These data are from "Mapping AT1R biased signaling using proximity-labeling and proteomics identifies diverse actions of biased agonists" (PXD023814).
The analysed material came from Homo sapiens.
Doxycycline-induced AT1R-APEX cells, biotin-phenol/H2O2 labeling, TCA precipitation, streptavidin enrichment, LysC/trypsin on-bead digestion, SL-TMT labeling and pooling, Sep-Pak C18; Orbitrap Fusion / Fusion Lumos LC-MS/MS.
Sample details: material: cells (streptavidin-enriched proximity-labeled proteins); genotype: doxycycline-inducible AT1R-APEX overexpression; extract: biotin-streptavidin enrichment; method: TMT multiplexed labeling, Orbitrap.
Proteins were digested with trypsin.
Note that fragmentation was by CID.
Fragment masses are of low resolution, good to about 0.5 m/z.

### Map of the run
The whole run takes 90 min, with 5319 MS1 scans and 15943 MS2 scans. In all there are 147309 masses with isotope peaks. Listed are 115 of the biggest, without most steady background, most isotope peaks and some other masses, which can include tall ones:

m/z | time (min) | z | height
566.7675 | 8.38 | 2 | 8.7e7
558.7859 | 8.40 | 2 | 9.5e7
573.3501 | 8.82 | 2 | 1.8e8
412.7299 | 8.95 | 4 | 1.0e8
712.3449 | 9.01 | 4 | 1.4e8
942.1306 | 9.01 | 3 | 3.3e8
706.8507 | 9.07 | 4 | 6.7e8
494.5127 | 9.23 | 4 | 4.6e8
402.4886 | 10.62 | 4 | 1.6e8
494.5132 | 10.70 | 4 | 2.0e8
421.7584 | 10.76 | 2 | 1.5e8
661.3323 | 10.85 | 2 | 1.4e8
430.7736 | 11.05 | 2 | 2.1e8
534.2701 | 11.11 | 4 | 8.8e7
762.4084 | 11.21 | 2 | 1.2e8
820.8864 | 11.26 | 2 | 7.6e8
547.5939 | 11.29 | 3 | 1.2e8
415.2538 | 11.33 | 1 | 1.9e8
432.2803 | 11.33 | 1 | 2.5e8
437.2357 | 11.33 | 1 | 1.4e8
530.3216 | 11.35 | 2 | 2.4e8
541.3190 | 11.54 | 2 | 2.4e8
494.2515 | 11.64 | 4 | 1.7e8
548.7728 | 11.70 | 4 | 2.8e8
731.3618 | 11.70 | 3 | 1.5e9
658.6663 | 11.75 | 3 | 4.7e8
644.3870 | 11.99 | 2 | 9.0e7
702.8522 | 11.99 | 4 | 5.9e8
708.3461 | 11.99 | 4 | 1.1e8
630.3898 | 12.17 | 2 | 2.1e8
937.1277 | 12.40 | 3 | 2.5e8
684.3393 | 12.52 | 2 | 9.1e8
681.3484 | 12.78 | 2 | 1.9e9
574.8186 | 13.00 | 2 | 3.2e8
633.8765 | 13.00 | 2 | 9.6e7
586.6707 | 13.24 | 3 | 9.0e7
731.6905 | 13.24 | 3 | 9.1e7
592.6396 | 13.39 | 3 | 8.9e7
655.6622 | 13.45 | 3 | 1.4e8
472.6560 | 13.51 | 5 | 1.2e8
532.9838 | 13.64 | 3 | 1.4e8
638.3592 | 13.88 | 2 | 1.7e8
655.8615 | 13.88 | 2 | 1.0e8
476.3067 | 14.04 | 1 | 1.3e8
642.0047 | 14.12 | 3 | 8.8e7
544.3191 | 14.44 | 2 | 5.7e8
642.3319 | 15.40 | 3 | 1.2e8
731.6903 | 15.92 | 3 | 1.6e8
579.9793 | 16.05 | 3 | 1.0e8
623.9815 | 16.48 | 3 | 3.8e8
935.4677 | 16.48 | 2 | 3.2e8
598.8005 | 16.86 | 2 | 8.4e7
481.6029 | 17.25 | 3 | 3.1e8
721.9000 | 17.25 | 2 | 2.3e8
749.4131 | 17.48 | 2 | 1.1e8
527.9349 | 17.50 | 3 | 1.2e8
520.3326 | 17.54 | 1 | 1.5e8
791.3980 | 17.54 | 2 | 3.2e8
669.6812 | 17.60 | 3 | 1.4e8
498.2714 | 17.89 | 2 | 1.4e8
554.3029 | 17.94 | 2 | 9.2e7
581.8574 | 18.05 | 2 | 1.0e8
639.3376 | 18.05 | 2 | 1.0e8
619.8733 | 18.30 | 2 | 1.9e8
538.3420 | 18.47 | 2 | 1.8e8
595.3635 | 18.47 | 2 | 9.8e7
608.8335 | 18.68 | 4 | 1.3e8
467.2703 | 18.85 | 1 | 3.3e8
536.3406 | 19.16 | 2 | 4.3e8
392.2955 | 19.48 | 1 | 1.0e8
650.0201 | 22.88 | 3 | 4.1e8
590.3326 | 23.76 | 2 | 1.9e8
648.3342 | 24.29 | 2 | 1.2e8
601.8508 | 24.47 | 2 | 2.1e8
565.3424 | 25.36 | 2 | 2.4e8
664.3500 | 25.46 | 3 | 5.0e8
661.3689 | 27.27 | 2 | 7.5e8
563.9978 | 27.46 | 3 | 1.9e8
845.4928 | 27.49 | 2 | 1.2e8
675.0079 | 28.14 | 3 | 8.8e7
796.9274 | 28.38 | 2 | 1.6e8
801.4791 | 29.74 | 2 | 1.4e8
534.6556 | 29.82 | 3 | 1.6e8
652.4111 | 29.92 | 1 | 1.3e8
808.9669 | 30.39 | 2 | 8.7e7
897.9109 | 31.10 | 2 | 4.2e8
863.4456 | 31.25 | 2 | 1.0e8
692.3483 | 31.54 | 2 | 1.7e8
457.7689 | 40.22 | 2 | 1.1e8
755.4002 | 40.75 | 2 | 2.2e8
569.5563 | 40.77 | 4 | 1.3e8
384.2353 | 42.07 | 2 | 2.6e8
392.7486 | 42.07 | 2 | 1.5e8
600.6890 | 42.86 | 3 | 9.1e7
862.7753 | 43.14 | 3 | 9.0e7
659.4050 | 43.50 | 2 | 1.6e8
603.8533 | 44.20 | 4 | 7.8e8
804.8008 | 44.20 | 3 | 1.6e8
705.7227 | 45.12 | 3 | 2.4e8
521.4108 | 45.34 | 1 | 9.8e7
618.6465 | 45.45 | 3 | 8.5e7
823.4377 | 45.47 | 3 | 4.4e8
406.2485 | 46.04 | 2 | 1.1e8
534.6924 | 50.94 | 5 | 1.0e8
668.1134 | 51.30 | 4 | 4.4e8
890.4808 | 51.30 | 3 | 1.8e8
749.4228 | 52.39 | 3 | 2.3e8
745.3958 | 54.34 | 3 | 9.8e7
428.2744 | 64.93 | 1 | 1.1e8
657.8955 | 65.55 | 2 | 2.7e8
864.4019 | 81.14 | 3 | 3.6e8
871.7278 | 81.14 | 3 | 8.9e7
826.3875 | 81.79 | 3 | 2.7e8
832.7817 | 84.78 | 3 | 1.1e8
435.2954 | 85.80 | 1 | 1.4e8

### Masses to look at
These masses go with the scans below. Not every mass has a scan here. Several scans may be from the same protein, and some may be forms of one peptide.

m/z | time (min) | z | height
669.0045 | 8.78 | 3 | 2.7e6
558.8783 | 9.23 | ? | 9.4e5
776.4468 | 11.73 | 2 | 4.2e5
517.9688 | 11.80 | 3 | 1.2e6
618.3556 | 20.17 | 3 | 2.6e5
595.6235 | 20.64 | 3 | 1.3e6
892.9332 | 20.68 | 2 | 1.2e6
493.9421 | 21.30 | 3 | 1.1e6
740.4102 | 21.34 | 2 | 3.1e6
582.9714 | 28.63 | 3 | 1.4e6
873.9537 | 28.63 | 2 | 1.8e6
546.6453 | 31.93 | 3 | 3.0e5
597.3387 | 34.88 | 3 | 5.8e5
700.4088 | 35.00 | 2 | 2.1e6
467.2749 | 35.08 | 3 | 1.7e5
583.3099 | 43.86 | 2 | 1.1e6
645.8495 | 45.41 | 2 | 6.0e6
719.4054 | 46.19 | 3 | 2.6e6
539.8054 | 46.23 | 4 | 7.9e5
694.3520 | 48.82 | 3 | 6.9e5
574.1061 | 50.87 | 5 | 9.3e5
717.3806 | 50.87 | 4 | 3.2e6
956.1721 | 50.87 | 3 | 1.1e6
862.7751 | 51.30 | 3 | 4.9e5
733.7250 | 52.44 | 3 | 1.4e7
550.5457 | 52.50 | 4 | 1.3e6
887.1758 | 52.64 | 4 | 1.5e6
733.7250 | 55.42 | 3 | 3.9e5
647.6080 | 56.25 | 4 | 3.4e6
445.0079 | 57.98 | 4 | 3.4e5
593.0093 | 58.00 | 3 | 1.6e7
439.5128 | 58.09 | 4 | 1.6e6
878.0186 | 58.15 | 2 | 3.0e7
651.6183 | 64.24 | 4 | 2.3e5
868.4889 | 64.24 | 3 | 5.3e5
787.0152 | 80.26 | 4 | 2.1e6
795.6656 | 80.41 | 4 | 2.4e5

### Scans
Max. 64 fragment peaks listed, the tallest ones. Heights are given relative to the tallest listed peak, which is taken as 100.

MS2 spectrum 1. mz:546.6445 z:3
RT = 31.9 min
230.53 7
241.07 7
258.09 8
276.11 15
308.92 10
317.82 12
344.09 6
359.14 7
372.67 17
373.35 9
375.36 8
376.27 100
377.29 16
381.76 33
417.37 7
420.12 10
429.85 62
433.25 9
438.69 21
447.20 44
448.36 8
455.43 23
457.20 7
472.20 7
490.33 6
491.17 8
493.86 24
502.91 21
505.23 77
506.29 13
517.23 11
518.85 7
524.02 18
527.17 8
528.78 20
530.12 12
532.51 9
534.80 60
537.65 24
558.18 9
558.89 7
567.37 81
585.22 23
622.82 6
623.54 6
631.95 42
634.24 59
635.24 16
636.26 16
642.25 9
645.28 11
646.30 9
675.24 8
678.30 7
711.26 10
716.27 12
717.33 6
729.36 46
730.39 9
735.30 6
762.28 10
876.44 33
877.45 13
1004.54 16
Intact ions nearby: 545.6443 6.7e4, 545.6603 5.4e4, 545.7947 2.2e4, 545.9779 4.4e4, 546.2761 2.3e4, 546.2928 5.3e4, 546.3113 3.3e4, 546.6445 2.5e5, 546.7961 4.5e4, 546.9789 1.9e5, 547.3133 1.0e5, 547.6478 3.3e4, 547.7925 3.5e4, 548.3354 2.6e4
ID: [TMT6plex]-ELIGSFQEEK[TMT6plex] (prob. 99%)
Source protein: Autophagy-related protein 2 homolog B (ATG2B, Q96BY7)
Fragment matches: 376.27 = y1, 567.37 = b8^2, 505.23 = y2, 429.85 = b6-H2O^2, 634.24 = y3, 729.36 = b5, 631.95 = b9^2, 876.44 = b6, 381.76 = y4^2, 493.86 = b7-H2O^2, 455.43 = y5^2, 585.22 = b3, 502.91 = b7^2, 438.69 = b6^2, 635.24 = y3 iso1, 1004.54 = b7, 377.29 = y1 iso1, 506.29 = y2 iso1, 877.45 = b6 iso1, 317.82 = y3^2, 762.28 = y4, 558.18 = b8-H2O^2, 642.25 = b4, 730.39 = b5 iso1, 527.17 = y7^2, 472.20 = b2, 622.82 = b9-H2O^2

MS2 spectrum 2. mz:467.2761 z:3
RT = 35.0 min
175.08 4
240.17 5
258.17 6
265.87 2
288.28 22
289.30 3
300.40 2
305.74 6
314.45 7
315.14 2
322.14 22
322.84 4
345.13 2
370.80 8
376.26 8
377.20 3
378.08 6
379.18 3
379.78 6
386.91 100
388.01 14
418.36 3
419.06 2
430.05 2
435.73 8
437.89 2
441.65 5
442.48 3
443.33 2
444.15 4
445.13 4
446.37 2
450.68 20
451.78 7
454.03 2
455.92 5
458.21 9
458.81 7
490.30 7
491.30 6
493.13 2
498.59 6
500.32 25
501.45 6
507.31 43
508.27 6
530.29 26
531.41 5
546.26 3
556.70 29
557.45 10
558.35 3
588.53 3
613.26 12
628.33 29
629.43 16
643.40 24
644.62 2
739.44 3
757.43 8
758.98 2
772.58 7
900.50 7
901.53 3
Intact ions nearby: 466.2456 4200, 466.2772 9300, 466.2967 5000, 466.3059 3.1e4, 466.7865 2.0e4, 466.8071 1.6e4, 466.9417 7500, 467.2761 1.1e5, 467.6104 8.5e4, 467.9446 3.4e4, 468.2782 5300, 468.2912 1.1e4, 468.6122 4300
ID: [TMT6plex]-DGQIEQLVLR (prob. 99%)
Source protein: Inactive rhomboid protein 2 (RHBDF2, Q6PJF5)
Fragment matches: 386.91 = b5^2, 507.31 = b7^2, 628.33 = y5, 556.70 = b8^2, 530.29 = b3, 500.32 = y4, 643.40 = b4, 288.28 = y2, 450.68 = b6^2, 629.43 = y5 iso1, 613.26 = b9^2, 757.43 = y6, 900.50 = b6, 501.45 = y4 iso1, 531.41 = b3 iso1, 175.08 = y1, 901.53 = b6 iso1, 345.13 = b1

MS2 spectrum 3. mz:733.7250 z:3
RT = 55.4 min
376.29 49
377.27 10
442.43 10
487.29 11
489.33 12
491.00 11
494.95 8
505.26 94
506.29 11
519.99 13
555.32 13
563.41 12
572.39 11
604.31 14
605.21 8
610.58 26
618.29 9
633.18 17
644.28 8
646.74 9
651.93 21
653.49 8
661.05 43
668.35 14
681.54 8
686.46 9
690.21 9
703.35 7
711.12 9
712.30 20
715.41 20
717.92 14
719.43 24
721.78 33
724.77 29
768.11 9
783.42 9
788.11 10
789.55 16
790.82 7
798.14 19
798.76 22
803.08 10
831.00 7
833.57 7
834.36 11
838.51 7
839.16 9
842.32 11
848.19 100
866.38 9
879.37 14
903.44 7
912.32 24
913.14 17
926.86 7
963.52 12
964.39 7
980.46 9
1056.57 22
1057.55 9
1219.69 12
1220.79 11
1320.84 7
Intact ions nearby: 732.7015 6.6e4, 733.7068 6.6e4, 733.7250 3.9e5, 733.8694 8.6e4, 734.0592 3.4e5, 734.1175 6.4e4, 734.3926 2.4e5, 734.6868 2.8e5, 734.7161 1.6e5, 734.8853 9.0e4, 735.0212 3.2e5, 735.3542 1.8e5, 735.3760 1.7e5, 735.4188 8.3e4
ID: [TMT6plex]-VILLDGSEYTC[Carbamidomethyl]DVEK[TMT6plex] (prob. 99%)
Source protein: Band 4.1-like protein 3 (EPB41L3, Q9Y2J2)
Fragment matches: 848.19 = b13^2, 505.26 = y2, 376.29 = y1, 661.05 = b10^2, 610.58 = b9^2, 912.32 = b14^2, 719.43 = y4, 1056.57 = b8, 651.93 = b10-H2O^2, 789.55 = b12-H2O^2, 668.35 = b4, 879.37 = y5, 604.31 = y3, 555.32 = b3, 519.99 = b8-H2O^2, 1219.69 = b9, 563.41 = y7-H2O^2, 506.29 = y2 iso1, 487.29 = y2-H2O, 1220.79 = b9 iso1, 572.39 = y7^2, 377.27 = y1 iso1, 1057.55 = b8 iso1, 783.42 = b5, 980.46 = y6, 926.86 = y14-H2O^2, 1320.84 = b10, 903.44 = b14-H2O^2

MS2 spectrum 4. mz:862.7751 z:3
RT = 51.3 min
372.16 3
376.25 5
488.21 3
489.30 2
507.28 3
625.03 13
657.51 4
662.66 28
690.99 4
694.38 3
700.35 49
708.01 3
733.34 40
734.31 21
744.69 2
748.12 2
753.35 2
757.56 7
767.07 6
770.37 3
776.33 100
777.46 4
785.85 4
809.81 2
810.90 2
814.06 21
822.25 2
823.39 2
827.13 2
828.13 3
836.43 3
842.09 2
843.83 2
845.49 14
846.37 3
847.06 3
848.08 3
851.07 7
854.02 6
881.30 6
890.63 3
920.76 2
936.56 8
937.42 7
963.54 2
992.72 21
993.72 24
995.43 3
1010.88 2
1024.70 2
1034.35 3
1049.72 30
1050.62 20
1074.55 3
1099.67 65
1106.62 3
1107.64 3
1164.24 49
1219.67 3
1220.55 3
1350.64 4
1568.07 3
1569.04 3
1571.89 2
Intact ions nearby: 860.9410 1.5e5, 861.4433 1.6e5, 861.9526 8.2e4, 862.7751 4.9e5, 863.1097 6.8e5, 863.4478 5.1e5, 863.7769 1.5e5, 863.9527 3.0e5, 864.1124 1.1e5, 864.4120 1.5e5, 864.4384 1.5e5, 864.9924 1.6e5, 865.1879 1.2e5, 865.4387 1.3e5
ID: no reliable match

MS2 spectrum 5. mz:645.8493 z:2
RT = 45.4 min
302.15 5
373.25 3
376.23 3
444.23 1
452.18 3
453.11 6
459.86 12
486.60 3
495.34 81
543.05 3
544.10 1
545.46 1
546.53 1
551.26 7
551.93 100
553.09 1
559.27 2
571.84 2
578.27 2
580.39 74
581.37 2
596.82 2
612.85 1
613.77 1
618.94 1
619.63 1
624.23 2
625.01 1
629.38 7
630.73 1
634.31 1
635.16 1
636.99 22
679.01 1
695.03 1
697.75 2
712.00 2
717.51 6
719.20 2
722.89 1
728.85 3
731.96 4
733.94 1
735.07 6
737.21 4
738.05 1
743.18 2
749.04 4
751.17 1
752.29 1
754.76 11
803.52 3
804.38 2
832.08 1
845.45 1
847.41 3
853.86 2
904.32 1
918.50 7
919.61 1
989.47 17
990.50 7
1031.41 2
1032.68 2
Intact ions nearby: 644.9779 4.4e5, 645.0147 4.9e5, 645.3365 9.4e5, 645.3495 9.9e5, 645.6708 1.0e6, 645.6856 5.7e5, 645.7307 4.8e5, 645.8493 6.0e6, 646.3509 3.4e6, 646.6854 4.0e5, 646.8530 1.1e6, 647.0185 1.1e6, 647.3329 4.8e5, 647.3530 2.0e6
ID: [TMT6plex]-ESLC[Carbamidomethyl]QAALGL (prob. 90%)
Source protein: Methylcrotonoyl-CoA carboxylase subunit alpha, mitochondrial (MCCC1, Q96RQ3)
Fragment matches: 636.99 = parent-H2O^2, 989.47 = b7, 918.50 = b6, 990.50 = b7 iso1, 302.15 = y3, 373.25 = y4, 847.41 = b5, 719.20 = b4, 919.61 = b6 iso1

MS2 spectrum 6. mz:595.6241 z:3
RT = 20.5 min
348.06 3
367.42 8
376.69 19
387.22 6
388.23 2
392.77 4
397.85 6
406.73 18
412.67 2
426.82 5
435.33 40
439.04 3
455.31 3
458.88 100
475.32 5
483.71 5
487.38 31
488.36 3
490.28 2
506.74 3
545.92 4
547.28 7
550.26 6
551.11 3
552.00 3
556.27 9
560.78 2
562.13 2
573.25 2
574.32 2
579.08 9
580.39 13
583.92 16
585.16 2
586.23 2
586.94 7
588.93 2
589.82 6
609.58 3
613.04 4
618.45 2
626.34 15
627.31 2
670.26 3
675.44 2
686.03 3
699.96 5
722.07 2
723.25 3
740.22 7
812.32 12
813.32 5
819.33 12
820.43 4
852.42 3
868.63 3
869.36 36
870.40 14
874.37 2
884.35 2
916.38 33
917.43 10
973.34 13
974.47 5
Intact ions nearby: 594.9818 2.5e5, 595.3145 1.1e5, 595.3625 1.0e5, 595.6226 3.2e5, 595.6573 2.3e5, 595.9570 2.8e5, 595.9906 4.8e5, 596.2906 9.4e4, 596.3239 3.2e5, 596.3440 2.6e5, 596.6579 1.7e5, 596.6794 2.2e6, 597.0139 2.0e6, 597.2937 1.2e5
ID: [TMT6plex]-GPAGNWGPPGDYPDR (prob. 99%)
Source protein: Protein PRRC2A (PRRC2A, P48634)
Fragment matches: 458.88 = y8^2, 435.33 = b7^2, 869.36 = b7, 916.38 = y8, 487.38 = y9^2, 406.73 = b6^2, 626.34 = b5, 870.40 = b7 iso1, 580.39 = y10^2, 973.34 = y9, 812.32 = b6, 819.33 = y7, 917.43 = y8 iso1, 387.22 = y3, 550.26 = y4, 974.47 = y9 iso1, 483.71 = b8^2, 813.32 = b6 iso1, 820.43 = y7 iso1, 455.31 = b3, 560.78 = b10^2, 627.31 = b5 iso1

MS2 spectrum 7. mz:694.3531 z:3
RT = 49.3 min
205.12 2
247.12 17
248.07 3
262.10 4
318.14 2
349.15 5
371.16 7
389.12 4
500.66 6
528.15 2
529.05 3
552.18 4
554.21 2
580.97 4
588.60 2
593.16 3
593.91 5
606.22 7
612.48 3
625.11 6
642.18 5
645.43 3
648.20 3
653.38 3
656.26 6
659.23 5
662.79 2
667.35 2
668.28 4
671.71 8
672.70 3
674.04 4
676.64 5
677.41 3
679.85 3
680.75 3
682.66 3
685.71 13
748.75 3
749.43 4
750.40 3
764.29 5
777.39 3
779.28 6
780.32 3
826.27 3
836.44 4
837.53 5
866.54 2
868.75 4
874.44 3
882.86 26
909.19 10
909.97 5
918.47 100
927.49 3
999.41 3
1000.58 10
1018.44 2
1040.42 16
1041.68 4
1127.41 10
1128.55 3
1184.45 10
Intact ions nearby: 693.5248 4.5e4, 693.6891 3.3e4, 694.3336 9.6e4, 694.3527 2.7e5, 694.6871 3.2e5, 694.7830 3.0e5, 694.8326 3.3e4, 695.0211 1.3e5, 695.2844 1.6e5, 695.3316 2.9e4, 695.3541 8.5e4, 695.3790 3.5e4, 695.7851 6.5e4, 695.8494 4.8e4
ID: [TMT6plex]-YLSSVSSQETQGGPLAPM (prob. 90%)
Source protein: Methylcrotonoyl-CoA carboxylase subunit alpha, mitochondrial (MCCC1, Q96RQ3)
Fragment matches: 882.86 = b15^2, 247.12 = y2, 1000.58 = y10, 909.19 = b16-H2O^2, 642.18 = y7, 593.16 = b3, 318.14 = y3, 866.54 = b6, 528.15 = y5

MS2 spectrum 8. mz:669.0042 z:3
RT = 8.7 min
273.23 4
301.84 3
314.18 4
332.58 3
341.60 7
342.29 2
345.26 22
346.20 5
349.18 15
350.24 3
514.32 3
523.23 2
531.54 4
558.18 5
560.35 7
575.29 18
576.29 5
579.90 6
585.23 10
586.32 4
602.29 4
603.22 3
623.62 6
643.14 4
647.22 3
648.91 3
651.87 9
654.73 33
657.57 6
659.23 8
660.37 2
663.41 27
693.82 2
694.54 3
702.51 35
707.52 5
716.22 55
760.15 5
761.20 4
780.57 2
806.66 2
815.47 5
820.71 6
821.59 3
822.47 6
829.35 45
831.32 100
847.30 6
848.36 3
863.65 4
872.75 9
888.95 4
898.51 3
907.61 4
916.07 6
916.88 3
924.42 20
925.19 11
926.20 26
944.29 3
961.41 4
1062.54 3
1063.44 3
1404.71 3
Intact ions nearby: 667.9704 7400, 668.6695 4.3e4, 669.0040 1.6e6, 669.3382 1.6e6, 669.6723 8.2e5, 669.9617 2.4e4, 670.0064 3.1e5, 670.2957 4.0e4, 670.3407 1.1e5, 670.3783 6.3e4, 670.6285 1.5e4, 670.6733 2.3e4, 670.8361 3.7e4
ID: [TMT6plex]-DTRPPFTNSGQPESSR (prob. 99%)
Source protein: NHS-like protein 1 (NHSL1, Q5SYE7)
Fragment matches: 831.32 = y15^2, 716.22 = b11^2, 829.35 = b13^2, 702.51 = y13^2, 663.41 = parent-H2O^3, 345.26 = b1, 575.29 = y5, 349.18 = y3, 585.23 = b3-NH3, 651.87 = b10^2, 872.75 = b14^2, 847.30 = y8, 623.62 = b9^2, 916.07 = b15^2, 579.90 = b8^2, 576.29 = y5 iso1, 602.29 = b3, 586.32 = b3-NH3 iso1, 961.41 = y9, 848.36 = y8 iso1, 301.84 = b3^2, 1062.54 = y10, 780.57 = y14^2

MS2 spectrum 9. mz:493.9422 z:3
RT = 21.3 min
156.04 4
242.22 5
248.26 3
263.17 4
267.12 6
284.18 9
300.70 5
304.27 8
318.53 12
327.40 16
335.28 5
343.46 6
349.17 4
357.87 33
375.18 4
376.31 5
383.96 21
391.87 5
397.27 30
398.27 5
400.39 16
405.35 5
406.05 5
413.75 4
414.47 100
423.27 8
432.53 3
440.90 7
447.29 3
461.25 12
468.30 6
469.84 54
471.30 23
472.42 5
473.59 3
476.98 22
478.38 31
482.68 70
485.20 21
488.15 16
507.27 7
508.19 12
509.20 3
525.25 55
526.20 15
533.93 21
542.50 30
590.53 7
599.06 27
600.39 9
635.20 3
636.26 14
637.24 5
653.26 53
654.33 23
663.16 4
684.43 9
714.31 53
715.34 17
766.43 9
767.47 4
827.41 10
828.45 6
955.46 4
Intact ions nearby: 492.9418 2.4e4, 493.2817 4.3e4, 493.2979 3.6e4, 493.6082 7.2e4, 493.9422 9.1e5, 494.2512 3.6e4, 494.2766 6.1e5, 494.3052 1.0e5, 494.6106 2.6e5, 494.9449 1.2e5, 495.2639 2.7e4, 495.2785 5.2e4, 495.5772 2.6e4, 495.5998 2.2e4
ID: [TMT6plex]-LQENLQQLQH (prob. 99%)
Source protein: Syntaxin-12 (STX12, Q86Y82)
Fragment matches: 414.47 = b5^2, 525.25 = y4, 653.26 = y5, 714.31 = b4, 357.87 = b4^2, 478.38 = b6^2, 397.27 = y3, 542.50 = b7^2, 599.06 = b8^2, 654.33 = y5 iso1, 471.30 = b2, 383.96 = y6^2, 715.34 = b4 iso1, 327.40 = y5^2, 488.15 = parent-H2O^3, 526.20 = y4 iso1, 636.26 = y5-NH3, 508.19 = y4-NH3, 827.41 = b5, 600.39 = b3, 284.18 = y2, 766.43 = y6, 440.90 = y7^2, 507.27 = y4-H2O, 267.12 = y2-NH3, 828.45 = b5 iso1, 472.42 = b2 iso1, 398.27 = y3 iso1, 637.24 = y5-NH3 iso1, 263.17 = y4^2, 156.04 = y1, 955.46 = b6, 767.47 = y6 iso1, 509.20 = y4-NH3 iso1

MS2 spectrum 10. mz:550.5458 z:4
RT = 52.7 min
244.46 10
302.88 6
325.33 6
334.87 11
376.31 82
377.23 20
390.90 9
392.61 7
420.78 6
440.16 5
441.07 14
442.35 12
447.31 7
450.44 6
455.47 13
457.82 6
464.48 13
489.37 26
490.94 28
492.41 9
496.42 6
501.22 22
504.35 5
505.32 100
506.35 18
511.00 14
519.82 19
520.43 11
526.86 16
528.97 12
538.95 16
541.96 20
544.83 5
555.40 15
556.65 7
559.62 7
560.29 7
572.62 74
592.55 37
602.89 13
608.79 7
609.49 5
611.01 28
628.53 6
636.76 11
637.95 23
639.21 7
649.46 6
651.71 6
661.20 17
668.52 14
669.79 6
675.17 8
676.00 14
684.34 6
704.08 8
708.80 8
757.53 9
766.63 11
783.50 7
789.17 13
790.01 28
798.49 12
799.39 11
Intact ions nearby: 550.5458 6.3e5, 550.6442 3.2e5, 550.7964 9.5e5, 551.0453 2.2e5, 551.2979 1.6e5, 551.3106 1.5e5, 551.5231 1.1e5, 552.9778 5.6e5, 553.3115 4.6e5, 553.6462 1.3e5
Same neutral mass as scan 3, at another charge, but 3 min earlier. Shared peaks include scan 3's b3, b4, b5, b10^2, y1, y2 and y7^2.
ID: [TMT6plex]-VILLDGSEYTC[Carbamidomethyl]DVEK[TMT6plex] (prob. 99%)
Source protein: Band 4.1-like protein 3 (EPB41L3, Q9Y2J2)
Fragment matches: 505.32 = y2, 376.31 = y1, 572.62 = y7^2, 490.94 = y6^2, 377.23 = y1 iso1, 506.35 = y2 iso1, 661.20 = b10^2, 555.40 = b3, 668.52 = b4, 464.48 = b7^2, 455.47 = b7-H2O^2, 798.49 = b12^2, 442.35 = b2, 528.97 = b8^2, 636.76 = y8^2, 766.63 = y11^2, 708.80 = y10^2, 783.50 = b5

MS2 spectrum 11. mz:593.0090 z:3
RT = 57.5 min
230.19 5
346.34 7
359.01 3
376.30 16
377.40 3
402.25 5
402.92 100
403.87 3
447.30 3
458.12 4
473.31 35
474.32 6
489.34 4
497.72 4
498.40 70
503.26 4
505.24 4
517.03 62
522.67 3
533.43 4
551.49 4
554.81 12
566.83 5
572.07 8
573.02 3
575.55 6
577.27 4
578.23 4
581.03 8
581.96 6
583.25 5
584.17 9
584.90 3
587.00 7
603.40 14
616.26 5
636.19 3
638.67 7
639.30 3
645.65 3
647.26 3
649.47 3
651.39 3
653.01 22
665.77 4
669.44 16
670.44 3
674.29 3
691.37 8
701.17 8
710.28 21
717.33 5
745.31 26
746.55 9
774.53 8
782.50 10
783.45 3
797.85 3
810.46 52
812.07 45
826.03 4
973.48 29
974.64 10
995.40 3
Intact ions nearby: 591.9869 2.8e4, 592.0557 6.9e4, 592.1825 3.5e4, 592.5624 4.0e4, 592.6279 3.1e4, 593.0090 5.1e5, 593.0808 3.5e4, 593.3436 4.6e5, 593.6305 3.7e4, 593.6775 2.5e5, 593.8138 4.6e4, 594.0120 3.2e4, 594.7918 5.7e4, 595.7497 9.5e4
ID: [TMT6plex]-EGSIEIDIPVPK[TMT6plex] and a sodium ion in place of a proton (+21.982 Da), position not fixed by the fragments (prob. 90%)
Source protein: Methylcrotonoyl-CoA carboxylase subunit alpha, mitochondrial (MCCC1, Q96RQ3)
Fragment matches: 498.40 = b7^2, 517.03 = y7^2, 473.31 = y2, 745.31 = b5, 653.01 = b10^2, 710.28 = y11^2, 376.30 = y1, 669.44 = y4, 603.40 = b9^2, 554.81 = b8^2, 782.50 = y5, 474.32 = y2 iso1, 616.26 = b4, 503.26 = b3, 995.40 = b7, 670.44 = y4 iso1, 783.45 = y5 iso1, 377.40 = y1 iso1, 651.39 = y4-H2O

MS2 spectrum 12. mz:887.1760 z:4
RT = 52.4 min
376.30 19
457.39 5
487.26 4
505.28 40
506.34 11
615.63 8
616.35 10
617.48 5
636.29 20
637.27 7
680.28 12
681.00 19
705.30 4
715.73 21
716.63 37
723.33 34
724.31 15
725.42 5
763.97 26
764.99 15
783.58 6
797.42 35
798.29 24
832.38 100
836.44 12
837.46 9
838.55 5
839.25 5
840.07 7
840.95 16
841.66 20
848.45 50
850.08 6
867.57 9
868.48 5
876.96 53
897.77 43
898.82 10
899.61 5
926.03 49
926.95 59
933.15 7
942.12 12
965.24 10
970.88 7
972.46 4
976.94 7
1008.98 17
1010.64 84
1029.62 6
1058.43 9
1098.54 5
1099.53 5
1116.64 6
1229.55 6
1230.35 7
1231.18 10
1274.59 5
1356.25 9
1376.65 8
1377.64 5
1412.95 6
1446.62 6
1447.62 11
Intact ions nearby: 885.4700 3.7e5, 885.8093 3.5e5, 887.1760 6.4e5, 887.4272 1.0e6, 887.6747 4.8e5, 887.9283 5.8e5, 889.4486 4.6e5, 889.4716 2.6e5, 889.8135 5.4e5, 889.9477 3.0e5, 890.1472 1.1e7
ID: [TMT6plex]-NSMHVDMADEAYSIGPAPSQQSYLSMEK[TMT6plex] isolated at M+1 (prob. 65%); else [TMT6plex]-NSMHVDMADEAYSIGPAPSQQ[Deamidated]SYLSMEK[TMT6plex] (prob. 10%); else [TMT6plex]-NSMHVDMADEAYSIGPAPSQ[Deamidated]QSYLSMEK[TMT6plex] (prob. 5%)
Source protein: Methylcrotonoyl-CoA carboxylase subunit alpha, mitochondrial (MCCC1, Q96RQ3), if the peptide is right
Fragment matches, assuming the first: 926.03 = b15^2, 897.77 = b14^2, 505.28 = y2, 797.42 = b12^2, 723.33 = y4, 763.97 = y11^2, 715.73 = b11^2, 636.29 = y3, 376.30 = y1, 840.95 = b13^2, 724.31 = y4 iso1, 680.28 = b10^2, 836.44 = y5, 506.34 = y2 iso1, 867.57 = y14-H2O^2, 1058.43 = b18^2 or y17^2, 615.63 = b9^2, 637.27 = y3 iso1, 933.15 = y15^2, 976.94 = y16^2, 457.39 = b6^2, 1098.54 = b8-NH3, 487.26 = y2-H2O, 705.30 = y4-H2O

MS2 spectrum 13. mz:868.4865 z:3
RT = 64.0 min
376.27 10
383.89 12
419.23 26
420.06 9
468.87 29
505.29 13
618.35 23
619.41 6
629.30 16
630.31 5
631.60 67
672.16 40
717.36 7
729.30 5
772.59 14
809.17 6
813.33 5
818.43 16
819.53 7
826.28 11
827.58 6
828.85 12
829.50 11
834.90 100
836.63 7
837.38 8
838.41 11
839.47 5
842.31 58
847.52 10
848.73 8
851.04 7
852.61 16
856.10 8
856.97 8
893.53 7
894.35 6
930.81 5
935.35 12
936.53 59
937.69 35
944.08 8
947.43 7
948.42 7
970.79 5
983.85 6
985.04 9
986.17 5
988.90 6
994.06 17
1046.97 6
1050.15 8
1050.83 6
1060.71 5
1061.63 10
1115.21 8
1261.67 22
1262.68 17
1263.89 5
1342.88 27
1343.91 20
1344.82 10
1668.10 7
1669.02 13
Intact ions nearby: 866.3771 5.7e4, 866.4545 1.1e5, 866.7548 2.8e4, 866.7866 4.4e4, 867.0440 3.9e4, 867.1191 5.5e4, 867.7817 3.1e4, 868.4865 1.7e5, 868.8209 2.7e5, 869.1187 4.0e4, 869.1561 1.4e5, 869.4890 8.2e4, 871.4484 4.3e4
ID: [TMT6plex]-AVGGDHAVPLDPGQLETVLEK[TMT6plex] (prob. 99%)
Source protein: Sorting nexin-11 (SNX11, Q9Y5W9)
Fragment matches: 834.90 = y13^2, 631.60 = b11^2, 936.53 = b8, 672.16 = y10^2, 937.69 = b8 iso1, 468.87 = b8^2, 1342.88 = y10, 419.23 = b7^2, 618.35 = y3, 1261.67 = b11, 1343.91 = y10 iso1, 1262.68 = b11 iso1, 818.43 = y5, 629.30 = b5, 772.59 = b14^2, 505.29 = y2, 828.85 = b15^2, 383.89 = b6^2, 376.27 = y1, 944.08 = b17^2, 837.38 = b7, 1050.15 = b19^2, 819.53 = y5 iso1, 717.36 = y4, 893.53 = b16^2, 947.43 = y6, 619.41 = y3 iso1, 630.31 = b5 iso1, 729.30 = y11^2, 1060.71 = y7

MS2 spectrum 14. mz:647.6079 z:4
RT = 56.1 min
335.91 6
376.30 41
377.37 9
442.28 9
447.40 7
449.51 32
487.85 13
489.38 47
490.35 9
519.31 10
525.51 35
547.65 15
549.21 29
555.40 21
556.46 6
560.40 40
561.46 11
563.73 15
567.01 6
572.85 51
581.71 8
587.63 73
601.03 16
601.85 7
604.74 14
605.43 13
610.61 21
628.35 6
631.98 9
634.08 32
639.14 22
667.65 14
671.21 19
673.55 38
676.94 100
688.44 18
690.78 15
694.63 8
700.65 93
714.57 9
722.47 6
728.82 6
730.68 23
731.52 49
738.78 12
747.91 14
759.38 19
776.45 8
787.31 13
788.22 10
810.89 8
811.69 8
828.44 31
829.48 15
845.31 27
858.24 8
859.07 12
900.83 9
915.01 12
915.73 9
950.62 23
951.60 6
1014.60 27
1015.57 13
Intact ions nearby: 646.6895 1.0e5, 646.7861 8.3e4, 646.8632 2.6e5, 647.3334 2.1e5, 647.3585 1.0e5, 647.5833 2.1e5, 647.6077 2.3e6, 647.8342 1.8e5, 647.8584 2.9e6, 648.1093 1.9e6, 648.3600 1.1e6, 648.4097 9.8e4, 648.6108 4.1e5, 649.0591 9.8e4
ID: unidentified

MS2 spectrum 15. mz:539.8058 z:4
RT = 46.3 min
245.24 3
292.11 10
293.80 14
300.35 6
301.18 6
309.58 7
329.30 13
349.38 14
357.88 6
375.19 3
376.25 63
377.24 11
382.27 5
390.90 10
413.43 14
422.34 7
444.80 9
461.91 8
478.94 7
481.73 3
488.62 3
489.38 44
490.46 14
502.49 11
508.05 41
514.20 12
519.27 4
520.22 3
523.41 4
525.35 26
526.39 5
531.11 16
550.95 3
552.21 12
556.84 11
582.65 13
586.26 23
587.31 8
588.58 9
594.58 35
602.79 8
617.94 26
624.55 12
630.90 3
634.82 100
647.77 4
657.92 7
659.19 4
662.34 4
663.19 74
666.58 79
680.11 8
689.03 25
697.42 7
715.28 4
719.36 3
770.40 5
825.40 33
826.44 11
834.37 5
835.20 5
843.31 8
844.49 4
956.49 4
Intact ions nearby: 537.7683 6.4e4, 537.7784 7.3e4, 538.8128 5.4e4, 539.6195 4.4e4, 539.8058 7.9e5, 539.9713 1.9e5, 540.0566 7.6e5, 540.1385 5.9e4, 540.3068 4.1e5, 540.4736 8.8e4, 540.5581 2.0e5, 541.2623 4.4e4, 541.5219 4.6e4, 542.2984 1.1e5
ID: [TMT6plex]-VPVGDQPPDIEYQIK[TMT6plex] (prob. 99%)
Source protein: Dynamin-2 (DNM2, P50570)
Fragment matches: 666.58 = y9^2, 376.25 = y1, 489.38 = y2, 825.40 = b6 or b13-H2O^2, 525.35 = b3, 617.94 = y8^2, 689.03 = b11^2, 413.43 = b6^2, 490.46 = y2 iso1, 349.38 = b5^2, 329.30 = b1, 624.55 = b10^2, 377.24 = y1 iso1, 390.90 = y4^2, 680.11 = b11-H2O^2, 461.91 = b7^2, 697.42 = b5, 526.39 = b3 iso1, 770.40 = b12^2, 245.24 = y2^2

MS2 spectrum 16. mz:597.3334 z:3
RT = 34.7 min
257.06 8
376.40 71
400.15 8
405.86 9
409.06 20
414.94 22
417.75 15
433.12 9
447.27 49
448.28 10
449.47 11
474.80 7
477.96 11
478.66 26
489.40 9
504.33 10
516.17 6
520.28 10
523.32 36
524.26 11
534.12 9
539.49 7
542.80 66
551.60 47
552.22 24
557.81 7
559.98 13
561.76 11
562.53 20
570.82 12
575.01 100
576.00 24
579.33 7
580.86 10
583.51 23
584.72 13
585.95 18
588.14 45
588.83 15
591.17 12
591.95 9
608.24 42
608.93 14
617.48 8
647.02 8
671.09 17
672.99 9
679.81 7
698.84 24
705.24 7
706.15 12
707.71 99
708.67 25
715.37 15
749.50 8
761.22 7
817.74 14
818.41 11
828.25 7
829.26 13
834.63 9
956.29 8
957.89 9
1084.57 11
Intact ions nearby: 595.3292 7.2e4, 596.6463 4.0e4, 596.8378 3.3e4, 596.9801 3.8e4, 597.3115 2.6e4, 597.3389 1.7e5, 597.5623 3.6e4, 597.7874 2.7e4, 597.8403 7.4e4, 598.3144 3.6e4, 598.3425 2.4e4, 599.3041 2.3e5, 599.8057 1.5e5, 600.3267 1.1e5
ID: [TMT6plex]-LEQDLQQMQAK[TMT6plex] (prob. 99%)
Source protein: Nucleoprotein TPR (TPR, P12270)
Fragment matches: 575.01 = y3, 707.71 = b10^2, 376.40 = y1, 542.80 = b7^2, 447.27 = y2, 608.24 = b8^2, 478.66 = b6^2, 576.00 = y3 iso1, 698.84 = b10-H2O^2, 414.94 = b5^2, 417.75 = y5^2, 715.37 = b4, 1084.57 = b7, 448.28 = y2 iso1, 834.63 = y5, 405.86 = b5-H2O^2, 956.29 = b6, 828.25 = b5

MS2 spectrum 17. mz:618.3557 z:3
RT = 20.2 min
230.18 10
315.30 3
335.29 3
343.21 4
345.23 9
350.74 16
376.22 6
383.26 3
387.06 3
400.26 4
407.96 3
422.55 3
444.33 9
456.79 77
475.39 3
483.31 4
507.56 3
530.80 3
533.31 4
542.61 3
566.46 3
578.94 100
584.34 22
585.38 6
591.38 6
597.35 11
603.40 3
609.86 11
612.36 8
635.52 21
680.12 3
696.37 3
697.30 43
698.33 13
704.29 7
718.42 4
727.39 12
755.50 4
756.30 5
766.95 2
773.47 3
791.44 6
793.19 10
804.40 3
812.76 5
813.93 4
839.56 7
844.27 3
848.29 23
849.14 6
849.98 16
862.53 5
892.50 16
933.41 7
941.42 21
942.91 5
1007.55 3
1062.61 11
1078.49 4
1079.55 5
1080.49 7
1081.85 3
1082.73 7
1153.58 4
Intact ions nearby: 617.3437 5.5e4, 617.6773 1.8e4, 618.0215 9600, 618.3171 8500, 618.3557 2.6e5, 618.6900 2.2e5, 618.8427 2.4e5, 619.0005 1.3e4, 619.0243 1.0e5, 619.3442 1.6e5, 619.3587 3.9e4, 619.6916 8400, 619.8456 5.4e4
ID: [TMT6plex]-IK[TMT6plex]PDEDLPSPGAR (prob. 99%)
Source protein: Transcriptional activator GLI3 (GLI3, P10071)
Fragment matches: 578.94 = b6^2, 456.79 = b4^2, 697.30 = y7, 584.34 = y6, 941.42 = y9, 635.52 = b7^2, 350.74 = b2^2, 698.33 = y7 iso1, 727.39 = b9^2, 585.38 = y6 iso1, 400.26 = y4, 343.21 = b1, 1153.58 = y11, 804.40 = b11^2, 315.30 = a1

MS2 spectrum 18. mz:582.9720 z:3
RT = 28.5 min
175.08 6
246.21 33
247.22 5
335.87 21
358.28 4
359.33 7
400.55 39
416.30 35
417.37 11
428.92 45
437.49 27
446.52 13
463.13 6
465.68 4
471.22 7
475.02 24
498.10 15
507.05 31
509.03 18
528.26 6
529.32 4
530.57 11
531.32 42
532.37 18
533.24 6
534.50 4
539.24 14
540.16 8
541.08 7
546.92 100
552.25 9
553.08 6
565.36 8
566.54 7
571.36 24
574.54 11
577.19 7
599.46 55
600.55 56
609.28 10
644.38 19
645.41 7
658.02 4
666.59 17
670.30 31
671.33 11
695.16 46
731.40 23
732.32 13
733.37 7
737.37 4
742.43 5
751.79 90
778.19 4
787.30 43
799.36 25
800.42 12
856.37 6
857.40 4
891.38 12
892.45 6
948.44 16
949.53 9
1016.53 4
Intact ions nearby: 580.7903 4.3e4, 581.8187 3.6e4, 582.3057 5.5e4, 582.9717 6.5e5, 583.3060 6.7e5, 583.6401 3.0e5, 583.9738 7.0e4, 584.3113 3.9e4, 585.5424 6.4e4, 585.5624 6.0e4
ID: [TMT6plex]-GALGAAEGC[Carbamidomethyl]SLDGLAR (prob. 99%)
Source protein: NHS-like protein 1 (NHSL1, Q5SYE7)
Fragment matches: 751.79 = b14^2, 599.46 = b5, 695.16 = b13^2 or y14^2, 428.92 = b8^2, 787.30 = b15^2, 531.32 = y5, 416.30 = y4, 246.21 = y2, 670.30 = b6, 799.36 = b7, 571.36 = a5, 475.02 = y9^2, 731.40 = y7, 335.87 = b6^2, 644.38 = y6, 532.37 = y5 iso1, 509.03 = b9^2, 666.59 = b12^2, 948.44 = y9, 539.24 = y10^2, 446.52 = y8^2, 732.32 = y7 iso1, 891.38 = y8, 800.42 = b7 iso1, 417.37 = y4 iso1, 671.33 = b6 iso1, 609.28 = b11^2, 949.53 = y9 iso1, 552.25 = b10^2, 359.33 = y3, 645.41 = y6 iso1, 471.22 = b3, 856.37 = b8, 175.08 = y1, 528.26 = b4, 892.45 = y8 iso1, 742.43 = b14-H2O^2, 857.40 = b8 iso1, 358.28 = b2, 1016.53 = b9

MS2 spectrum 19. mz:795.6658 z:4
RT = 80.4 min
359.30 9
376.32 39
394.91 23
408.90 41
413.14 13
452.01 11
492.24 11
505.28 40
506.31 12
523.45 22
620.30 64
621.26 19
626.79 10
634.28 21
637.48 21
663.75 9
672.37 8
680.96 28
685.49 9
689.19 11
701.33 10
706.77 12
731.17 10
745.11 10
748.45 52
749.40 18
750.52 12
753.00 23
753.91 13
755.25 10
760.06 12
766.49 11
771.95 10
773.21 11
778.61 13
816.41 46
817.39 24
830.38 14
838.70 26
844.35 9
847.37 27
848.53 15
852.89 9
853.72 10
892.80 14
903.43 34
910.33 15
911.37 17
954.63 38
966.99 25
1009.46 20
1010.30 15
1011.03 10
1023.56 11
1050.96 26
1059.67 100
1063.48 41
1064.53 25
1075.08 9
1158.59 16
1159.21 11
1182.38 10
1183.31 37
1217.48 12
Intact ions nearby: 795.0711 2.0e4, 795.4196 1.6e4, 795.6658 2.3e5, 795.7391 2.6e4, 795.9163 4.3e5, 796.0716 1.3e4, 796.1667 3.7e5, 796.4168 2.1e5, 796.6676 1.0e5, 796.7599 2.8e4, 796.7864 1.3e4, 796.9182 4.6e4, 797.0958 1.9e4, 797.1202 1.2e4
ID: [TMT6plex]-VYQPVSC[Carbamidomethyl]PLSDLSENVESVVNEEK[TMT6plex] (prob. 90%)
Source protein: Protein SCAF11 (SCAF11, Q99590)
Fragment matches: 620.30 = b3, 748.45 = y4, 816.41 = b5, 408.90 = b5^2, 1063.48 = b7, 505.28 = y2, 376.32 = y1, 903.43 = b6, 847.37 = y5, 1064.53 = b7 iso1, 817.39 = b5 iso1, 753.00 = y11^2, 634.28 = y3, 1009.46 = b16^2, 621.26 = b3 iso1, 749.40 = y4 iso1, 910.33 = y14^2, 848.53 = y5 iso1, 830.38 = y5-NH3, 506.31 = y2 iso1, 492.24 = b2, 852.89 = y13^2

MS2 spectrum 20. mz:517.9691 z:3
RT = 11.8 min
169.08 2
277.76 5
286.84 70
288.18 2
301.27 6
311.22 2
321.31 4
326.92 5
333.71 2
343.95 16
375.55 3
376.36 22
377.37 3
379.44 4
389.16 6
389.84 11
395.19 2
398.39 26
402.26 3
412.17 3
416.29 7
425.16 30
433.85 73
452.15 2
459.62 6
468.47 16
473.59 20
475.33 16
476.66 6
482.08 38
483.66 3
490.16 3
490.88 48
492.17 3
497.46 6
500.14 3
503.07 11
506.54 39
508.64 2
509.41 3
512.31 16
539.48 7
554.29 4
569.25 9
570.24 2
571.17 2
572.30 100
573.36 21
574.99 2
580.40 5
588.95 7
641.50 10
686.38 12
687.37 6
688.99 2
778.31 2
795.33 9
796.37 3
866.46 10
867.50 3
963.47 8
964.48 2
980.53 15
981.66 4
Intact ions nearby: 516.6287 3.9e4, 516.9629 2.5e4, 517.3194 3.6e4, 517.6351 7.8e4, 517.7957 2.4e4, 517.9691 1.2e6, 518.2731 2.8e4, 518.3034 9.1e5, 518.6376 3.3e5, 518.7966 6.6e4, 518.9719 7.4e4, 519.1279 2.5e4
ID: [TMT6plex]-APNGPEANPVK[TMT6plex] (prob. 99%)
Source protein: Piezo-type mechanosensitive ion channel component 1 (PIEZO1, Q92508)
Fragment matches: 572.30 = y3, 433.85 = b7^2, 286.84 = y3^2, 490.88 = b8^2, 482.08 = b8-H2O^2, 398.39 = b6^2 or b2, 376.36 = y1, 573.36 = y3 iso1, 343.95 = y4^2, 475.33 = y2, 980.53 = b8, 686.38 = y4, 866.46 = b7, 795.33 = b6, 569.25 = b4, 963.47 = b8-NH3, 539.48 = b9^2, 588.95 = b10^2, 301.27 = b1, 687.37 = y4 iso1, 981.66 = b8 iso1, 379.44 = y5^2, 377.37 = y1 iso1, 867.50 = b7 iso1, 796.37 = b6 iso1, 570.24 = b4 iso1, 333.71 = b5^2, 964.48 = b8-NH3 iso1

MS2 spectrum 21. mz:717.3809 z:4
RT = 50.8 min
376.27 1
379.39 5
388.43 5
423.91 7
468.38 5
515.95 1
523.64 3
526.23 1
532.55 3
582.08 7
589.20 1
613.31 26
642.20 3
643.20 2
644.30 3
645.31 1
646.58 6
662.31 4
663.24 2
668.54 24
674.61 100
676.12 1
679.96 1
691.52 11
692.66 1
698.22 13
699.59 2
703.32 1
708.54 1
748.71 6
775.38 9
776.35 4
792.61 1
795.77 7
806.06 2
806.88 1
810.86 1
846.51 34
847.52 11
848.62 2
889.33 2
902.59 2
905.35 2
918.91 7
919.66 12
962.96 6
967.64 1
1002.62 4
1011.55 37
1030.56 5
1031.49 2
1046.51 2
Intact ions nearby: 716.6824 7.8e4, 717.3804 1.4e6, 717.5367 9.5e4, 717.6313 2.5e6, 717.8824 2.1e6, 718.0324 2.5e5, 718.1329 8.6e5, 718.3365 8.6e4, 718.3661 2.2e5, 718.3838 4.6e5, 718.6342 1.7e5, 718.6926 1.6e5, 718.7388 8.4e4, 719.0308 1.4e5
ID: [TMT6plex]-YAPTIAPSPEDGFEVQPLHPDK[TMT6plex] (prob. 99%)
Source protein: Sodium- and chloride-dependent glycine transporter 1 (SLC6A9, P48067)
Fragment matches: 674.61 = y16^3, 846.51 = b6, 613.31 = y14^3, 668.54 = y16-H2O^3, 698.22 = y17^3, 847.52 = b6 iso1, 775.38 = b5, 918.91 = y14^2, 646.58 = y9^2, 748.71 = y11^2, 468.38 = y6^2, 1030.56 = b8, 662.31 = b4, 776.35 = b5 iso1, 644.30 = b4-H2O, 663.24 = b4 iso1, 1031.49 = b8 iso1, 645.31 = b4-H2O iso1

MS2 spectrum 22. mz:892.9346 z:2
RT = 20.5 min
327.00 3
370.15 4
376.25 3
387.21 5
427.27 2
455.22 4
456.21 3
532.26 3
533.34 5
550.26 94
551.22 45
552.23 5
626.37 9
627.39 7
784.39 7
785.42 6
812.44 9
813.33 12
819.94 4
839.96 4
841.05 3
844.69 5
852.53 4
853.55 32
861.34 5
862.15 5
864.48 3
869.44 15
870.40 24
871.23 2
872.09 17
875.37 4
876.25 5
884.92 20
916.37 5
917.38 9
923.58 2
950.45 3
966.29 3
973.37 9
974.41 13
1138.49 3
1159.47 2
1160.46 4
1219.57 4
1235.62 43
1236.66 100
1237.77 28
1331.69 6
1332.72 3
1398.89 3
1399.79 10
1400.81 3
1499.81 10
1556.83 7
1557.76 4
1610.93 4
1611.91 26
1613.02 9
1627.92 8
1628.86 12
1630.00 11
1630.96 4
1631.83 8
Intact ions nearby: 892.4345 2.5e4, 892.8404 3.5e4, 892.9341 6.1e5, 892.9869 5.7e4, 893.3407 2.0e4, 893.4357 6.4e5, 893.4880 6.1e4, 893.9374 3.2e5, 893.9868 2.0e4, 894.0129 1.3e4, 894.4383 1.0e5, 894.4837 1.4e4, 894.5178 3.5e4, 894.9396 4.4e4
Same neutral mass as scan 6, in a different charge state and at about the same time. The peaks in common include scan 6's b3, b5, b6, b7, y3, y4, y8 and y9.
ID: [TMT6plex]-GPAGNWGPPGDYPDR (prob. 99%)
Source protein: Protein PRRC2A (PRRC2A, P48634)
Fragment matches: 550.26 = y4, 551.22 = y4 iso1, 1235.62 = b11, 869.44 = b7, 812.44 = b6, 626.37 = b5, 973.37 = y9, 784.39 = a6, 387.21 = y3, 916.37 = y8, 455.22 = b3, 852.53 = b7-NH3, 370.15 = y3-NH3, 532.26 = y4-H2O, 1159.47 = y10, 427.27 = a3

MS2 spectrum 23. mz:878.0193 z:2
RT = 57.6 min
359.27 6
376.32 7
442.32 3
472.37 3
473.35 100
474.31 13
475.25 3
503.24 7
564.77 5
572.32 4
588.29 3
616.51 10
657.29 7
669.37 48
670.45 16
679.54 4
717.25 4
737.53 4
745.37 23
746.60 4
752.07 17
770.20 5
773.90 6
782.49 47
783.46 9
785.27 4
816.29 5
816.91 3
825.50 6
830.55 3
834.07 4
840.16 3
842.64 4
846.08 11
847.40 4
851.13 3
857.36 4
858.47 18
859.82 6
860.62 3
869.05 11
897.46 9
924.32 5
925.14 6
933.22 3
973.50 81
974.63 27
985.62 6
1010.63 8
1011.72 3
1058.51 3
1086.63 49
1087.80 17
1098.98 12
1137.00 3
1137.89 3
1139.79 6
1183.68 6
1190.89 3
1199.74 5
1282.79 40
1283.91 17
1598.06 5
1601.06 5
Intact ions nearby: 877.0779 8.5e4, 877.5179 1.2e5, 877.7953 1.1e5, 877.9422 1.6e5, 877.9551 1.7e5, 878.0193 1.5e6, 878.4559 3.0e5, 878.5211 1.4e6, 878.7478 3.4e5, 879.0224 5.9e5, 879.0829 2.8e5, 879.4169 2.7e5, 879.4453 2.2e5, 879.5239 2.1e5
Relative to scan 11, the neutral mass is about 21.98 Da lighter. Recurring here: that scan's b3, b4, b5, y1, y2, y4 and y5. Shifted by that mass: scan 11's b7 to 973.50.
ID: [TMT6plex]-EGSIEIDIPVPK[TMT6plex] (prob. 99%)
Source protein: Methylcrotonoyl-CoA carboxylase subunit alpha, mitochondrial (MCCC1, Q96RQ3)
Fragment matches: 473.35 = y2, 973.50 = b7, 1086.63 = b8, 669.37 = y4, 782.49 = y5, 1282.79 = b10, 974.63 = b7 iso1, 745.37 = b5, 858.47 = b6, 1283.91 = b10 iso1, 1087.80 = b8 iso1, 670.45 = y4 iso1, 474.31 = y2 iso1, 869.05 = parent-H2O^2, 616.51 = b4, 783.46 = y5 iso1, 897.46 = y6, 1010.63 = y7, 376.32 = y1, 503.24 = b3, 1139.79 = y8, 1183.68 = b9, 572.32 = y3, 588.29 = a4, 1011.72 = y7 iso1, 830.55 = a6

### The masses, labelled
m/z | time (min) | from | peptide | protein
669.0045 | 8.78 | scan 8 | [TMT6plex]-DTRPPFTNSGQPESSR | NHSL1
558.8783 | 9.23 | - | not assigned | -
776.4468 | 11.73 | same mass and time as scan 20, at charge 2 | [TMT6plex]-APNGPEANPVK[TMT6plex] | PIEZO1
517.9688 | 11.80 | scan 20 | [TMT6plex]-APNGPEANPVK[TMT6plex] | PIEZO1
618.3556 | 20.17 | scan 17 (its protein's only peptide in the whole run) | [TMT6plex]-IK[TMT6plex]PDEDLPSPGAR | GLI3 (rests on one peptide)
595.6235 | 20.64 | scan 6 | [TMT6plex]-GPAGNWGPPGDYPDR | PRRC2A
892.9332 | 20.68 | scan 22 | [TMT6plex]-GPAGNWGPPGDYPDR | PRRC2A
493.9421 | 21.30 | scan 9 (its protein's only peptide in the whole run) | [TMT6plex]-LQENLQQLQH | STX12 (rests on one peptide)
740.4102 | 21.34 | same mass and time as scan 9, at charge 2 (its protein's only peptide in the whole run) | [TMT6plex]-LQENLQQLQH | STX12 (rests on one peptide)
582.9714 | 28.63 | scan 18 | [TMT6plex]-GALGAAEGC[Carbamidomethyl]SLDGLAR | NHSL1
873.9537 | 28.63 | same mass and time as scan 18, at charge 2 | [TMT6plex]-GALGAAEGC[Carbamidomethyl]SLDGLAR | NHSL1
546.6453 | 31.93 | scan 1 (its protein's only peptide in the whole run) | [TMT6plex]-ELIGSFQEEK[TMT6plex] | ATG2B (rests on one peptide)
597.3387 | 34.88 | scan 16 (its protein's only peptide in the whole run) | [TMT6plex]-LEQDLQQMQAK[TMT6plex] | TPR (rests on one peptide)
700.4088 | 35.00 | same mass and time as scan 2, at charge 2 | [TMT6plex]-DGQIEQLVLR | RHBDF2
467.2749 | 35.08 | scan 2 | [TMT6plex]-DGQIEQLVLR | RHBDF2
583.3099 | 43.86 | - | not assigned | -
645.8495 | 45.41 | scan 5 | [TMT6plex]-ESLC[Carbamidomethyl]QAALGL | MCCC1
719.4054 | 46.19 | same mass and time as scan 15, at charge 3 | [TMT6plex]-VPVGDQPPDIEYQIK[TMT6plex] | DNM2
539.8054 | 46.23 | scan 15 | [TMT6plex]-VPVGDQPPDIEYQIK[TMT6plex] | DNM2
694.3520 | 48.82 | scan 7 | [TMT6plex]-YLSSVSSQETQGGPLAPM | MCCC1
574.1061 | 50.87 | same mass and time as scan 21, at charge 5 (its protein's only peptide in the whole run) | [TMT6plex]-YAPTIAPSPEDGFEVQPLHPDK[TMT6plex] | SLC6A9 (rests on one peptide)
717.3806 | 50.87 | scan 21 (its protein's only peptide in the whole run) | [TMT6plex]-YAPTIAPSPEDGFEVQPLHPDK[TMT6plex] | SLC6A9 (rests on one peptide)
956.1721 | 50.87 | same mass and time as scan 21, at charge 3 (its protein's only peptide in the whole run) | [TMT6plex]-YAPTIAPSPEDGFEVQPLHPDK[TMT6plex] | SLC6A9 (rests on one peptide)
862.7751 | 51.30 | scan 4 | not assigned | -
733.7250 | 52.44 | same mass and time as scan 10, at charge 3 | [TMT6plex]-VILLDGSEYTC[Carbamidomethyl]DVEK[TMT6plex] | EPB41L3
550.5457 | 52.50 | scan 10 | [TMT6plex]-VILLDGSEYTC[Carbamidomethyl]DVEK[TMT6plex] | EPB41L3
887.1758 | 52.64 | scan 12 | [TMT6plex]-NSMHVDMADEAYSIGPAPSQQSYLSMEK[TMT6plex] isolated at M+1 (uncertain) | MCCC1, if the peptide is right
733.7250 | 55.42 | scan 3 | [TMT6plex]-VILLDGSEYTC[Carbamidomethyl]DVEK[TMT6plex] | EPB41L3
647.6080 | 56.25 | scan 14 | not assigned | -
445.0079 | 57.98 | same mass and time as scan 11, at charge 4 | [TMT6plex]-EGSIEIDIPVPK[TMT6plex] and a sodium ion in place of a proton (+21.982 Da), position not fixed by the fragments | MCCC1
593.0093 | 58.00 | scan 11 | [TMT6plex]-EGSIEIDIPVPK[TMT6plex] with a sodium ion in place of a proton (+21.982 Da) (unlocalised) | MCCC1
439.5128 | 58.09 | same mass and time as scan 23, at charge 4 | [TMT6plex]-EGSIEIDIPVPK[TMT6plex] | MCCC1
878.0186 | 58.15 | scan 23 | [TMT6plex]-EGSIEIDIPVPK[TMT6plex] | MCCC1
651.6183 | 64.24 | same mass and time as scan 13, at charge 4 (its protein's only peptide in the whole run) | [TMT6plex]-AVGGDHAVPLDPGQLETVLEK[TMT6plex] | SNX11 (rests on one peptide)
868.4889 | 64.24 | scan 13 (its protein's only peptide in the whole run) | [TMT6plex]-AVGGDHAVPLDPGQLETVLEK[TMT6plex] | SNX11 (rests on one peptide)
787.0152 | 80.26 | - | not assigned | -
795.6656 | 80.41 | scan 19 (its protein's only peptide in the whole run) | [TMT6plex]-VYQPVSC[Carbamidomethyl]PLSDLSENVESVVNEEK[TMT6plex] | SCAF11 (rests on one peptide)

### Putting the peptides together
- Scans 5, 7, 11 and 23: 3 peptides of Methylcrotonoyl-CoA carboxylase subunit alpha, mitochondrial (MCCC1, Q96RQ3). These scans cover residues 506-515 and 624-653 of its 725 residues. Scan 12 may belong here too.
- Scans 8 and 18: 2 peptides of NHS-like protein 1 (NHSL1, Q5SYE7). These scans cover residues 1037-1052 and 1546-1561 of its 1610 residues.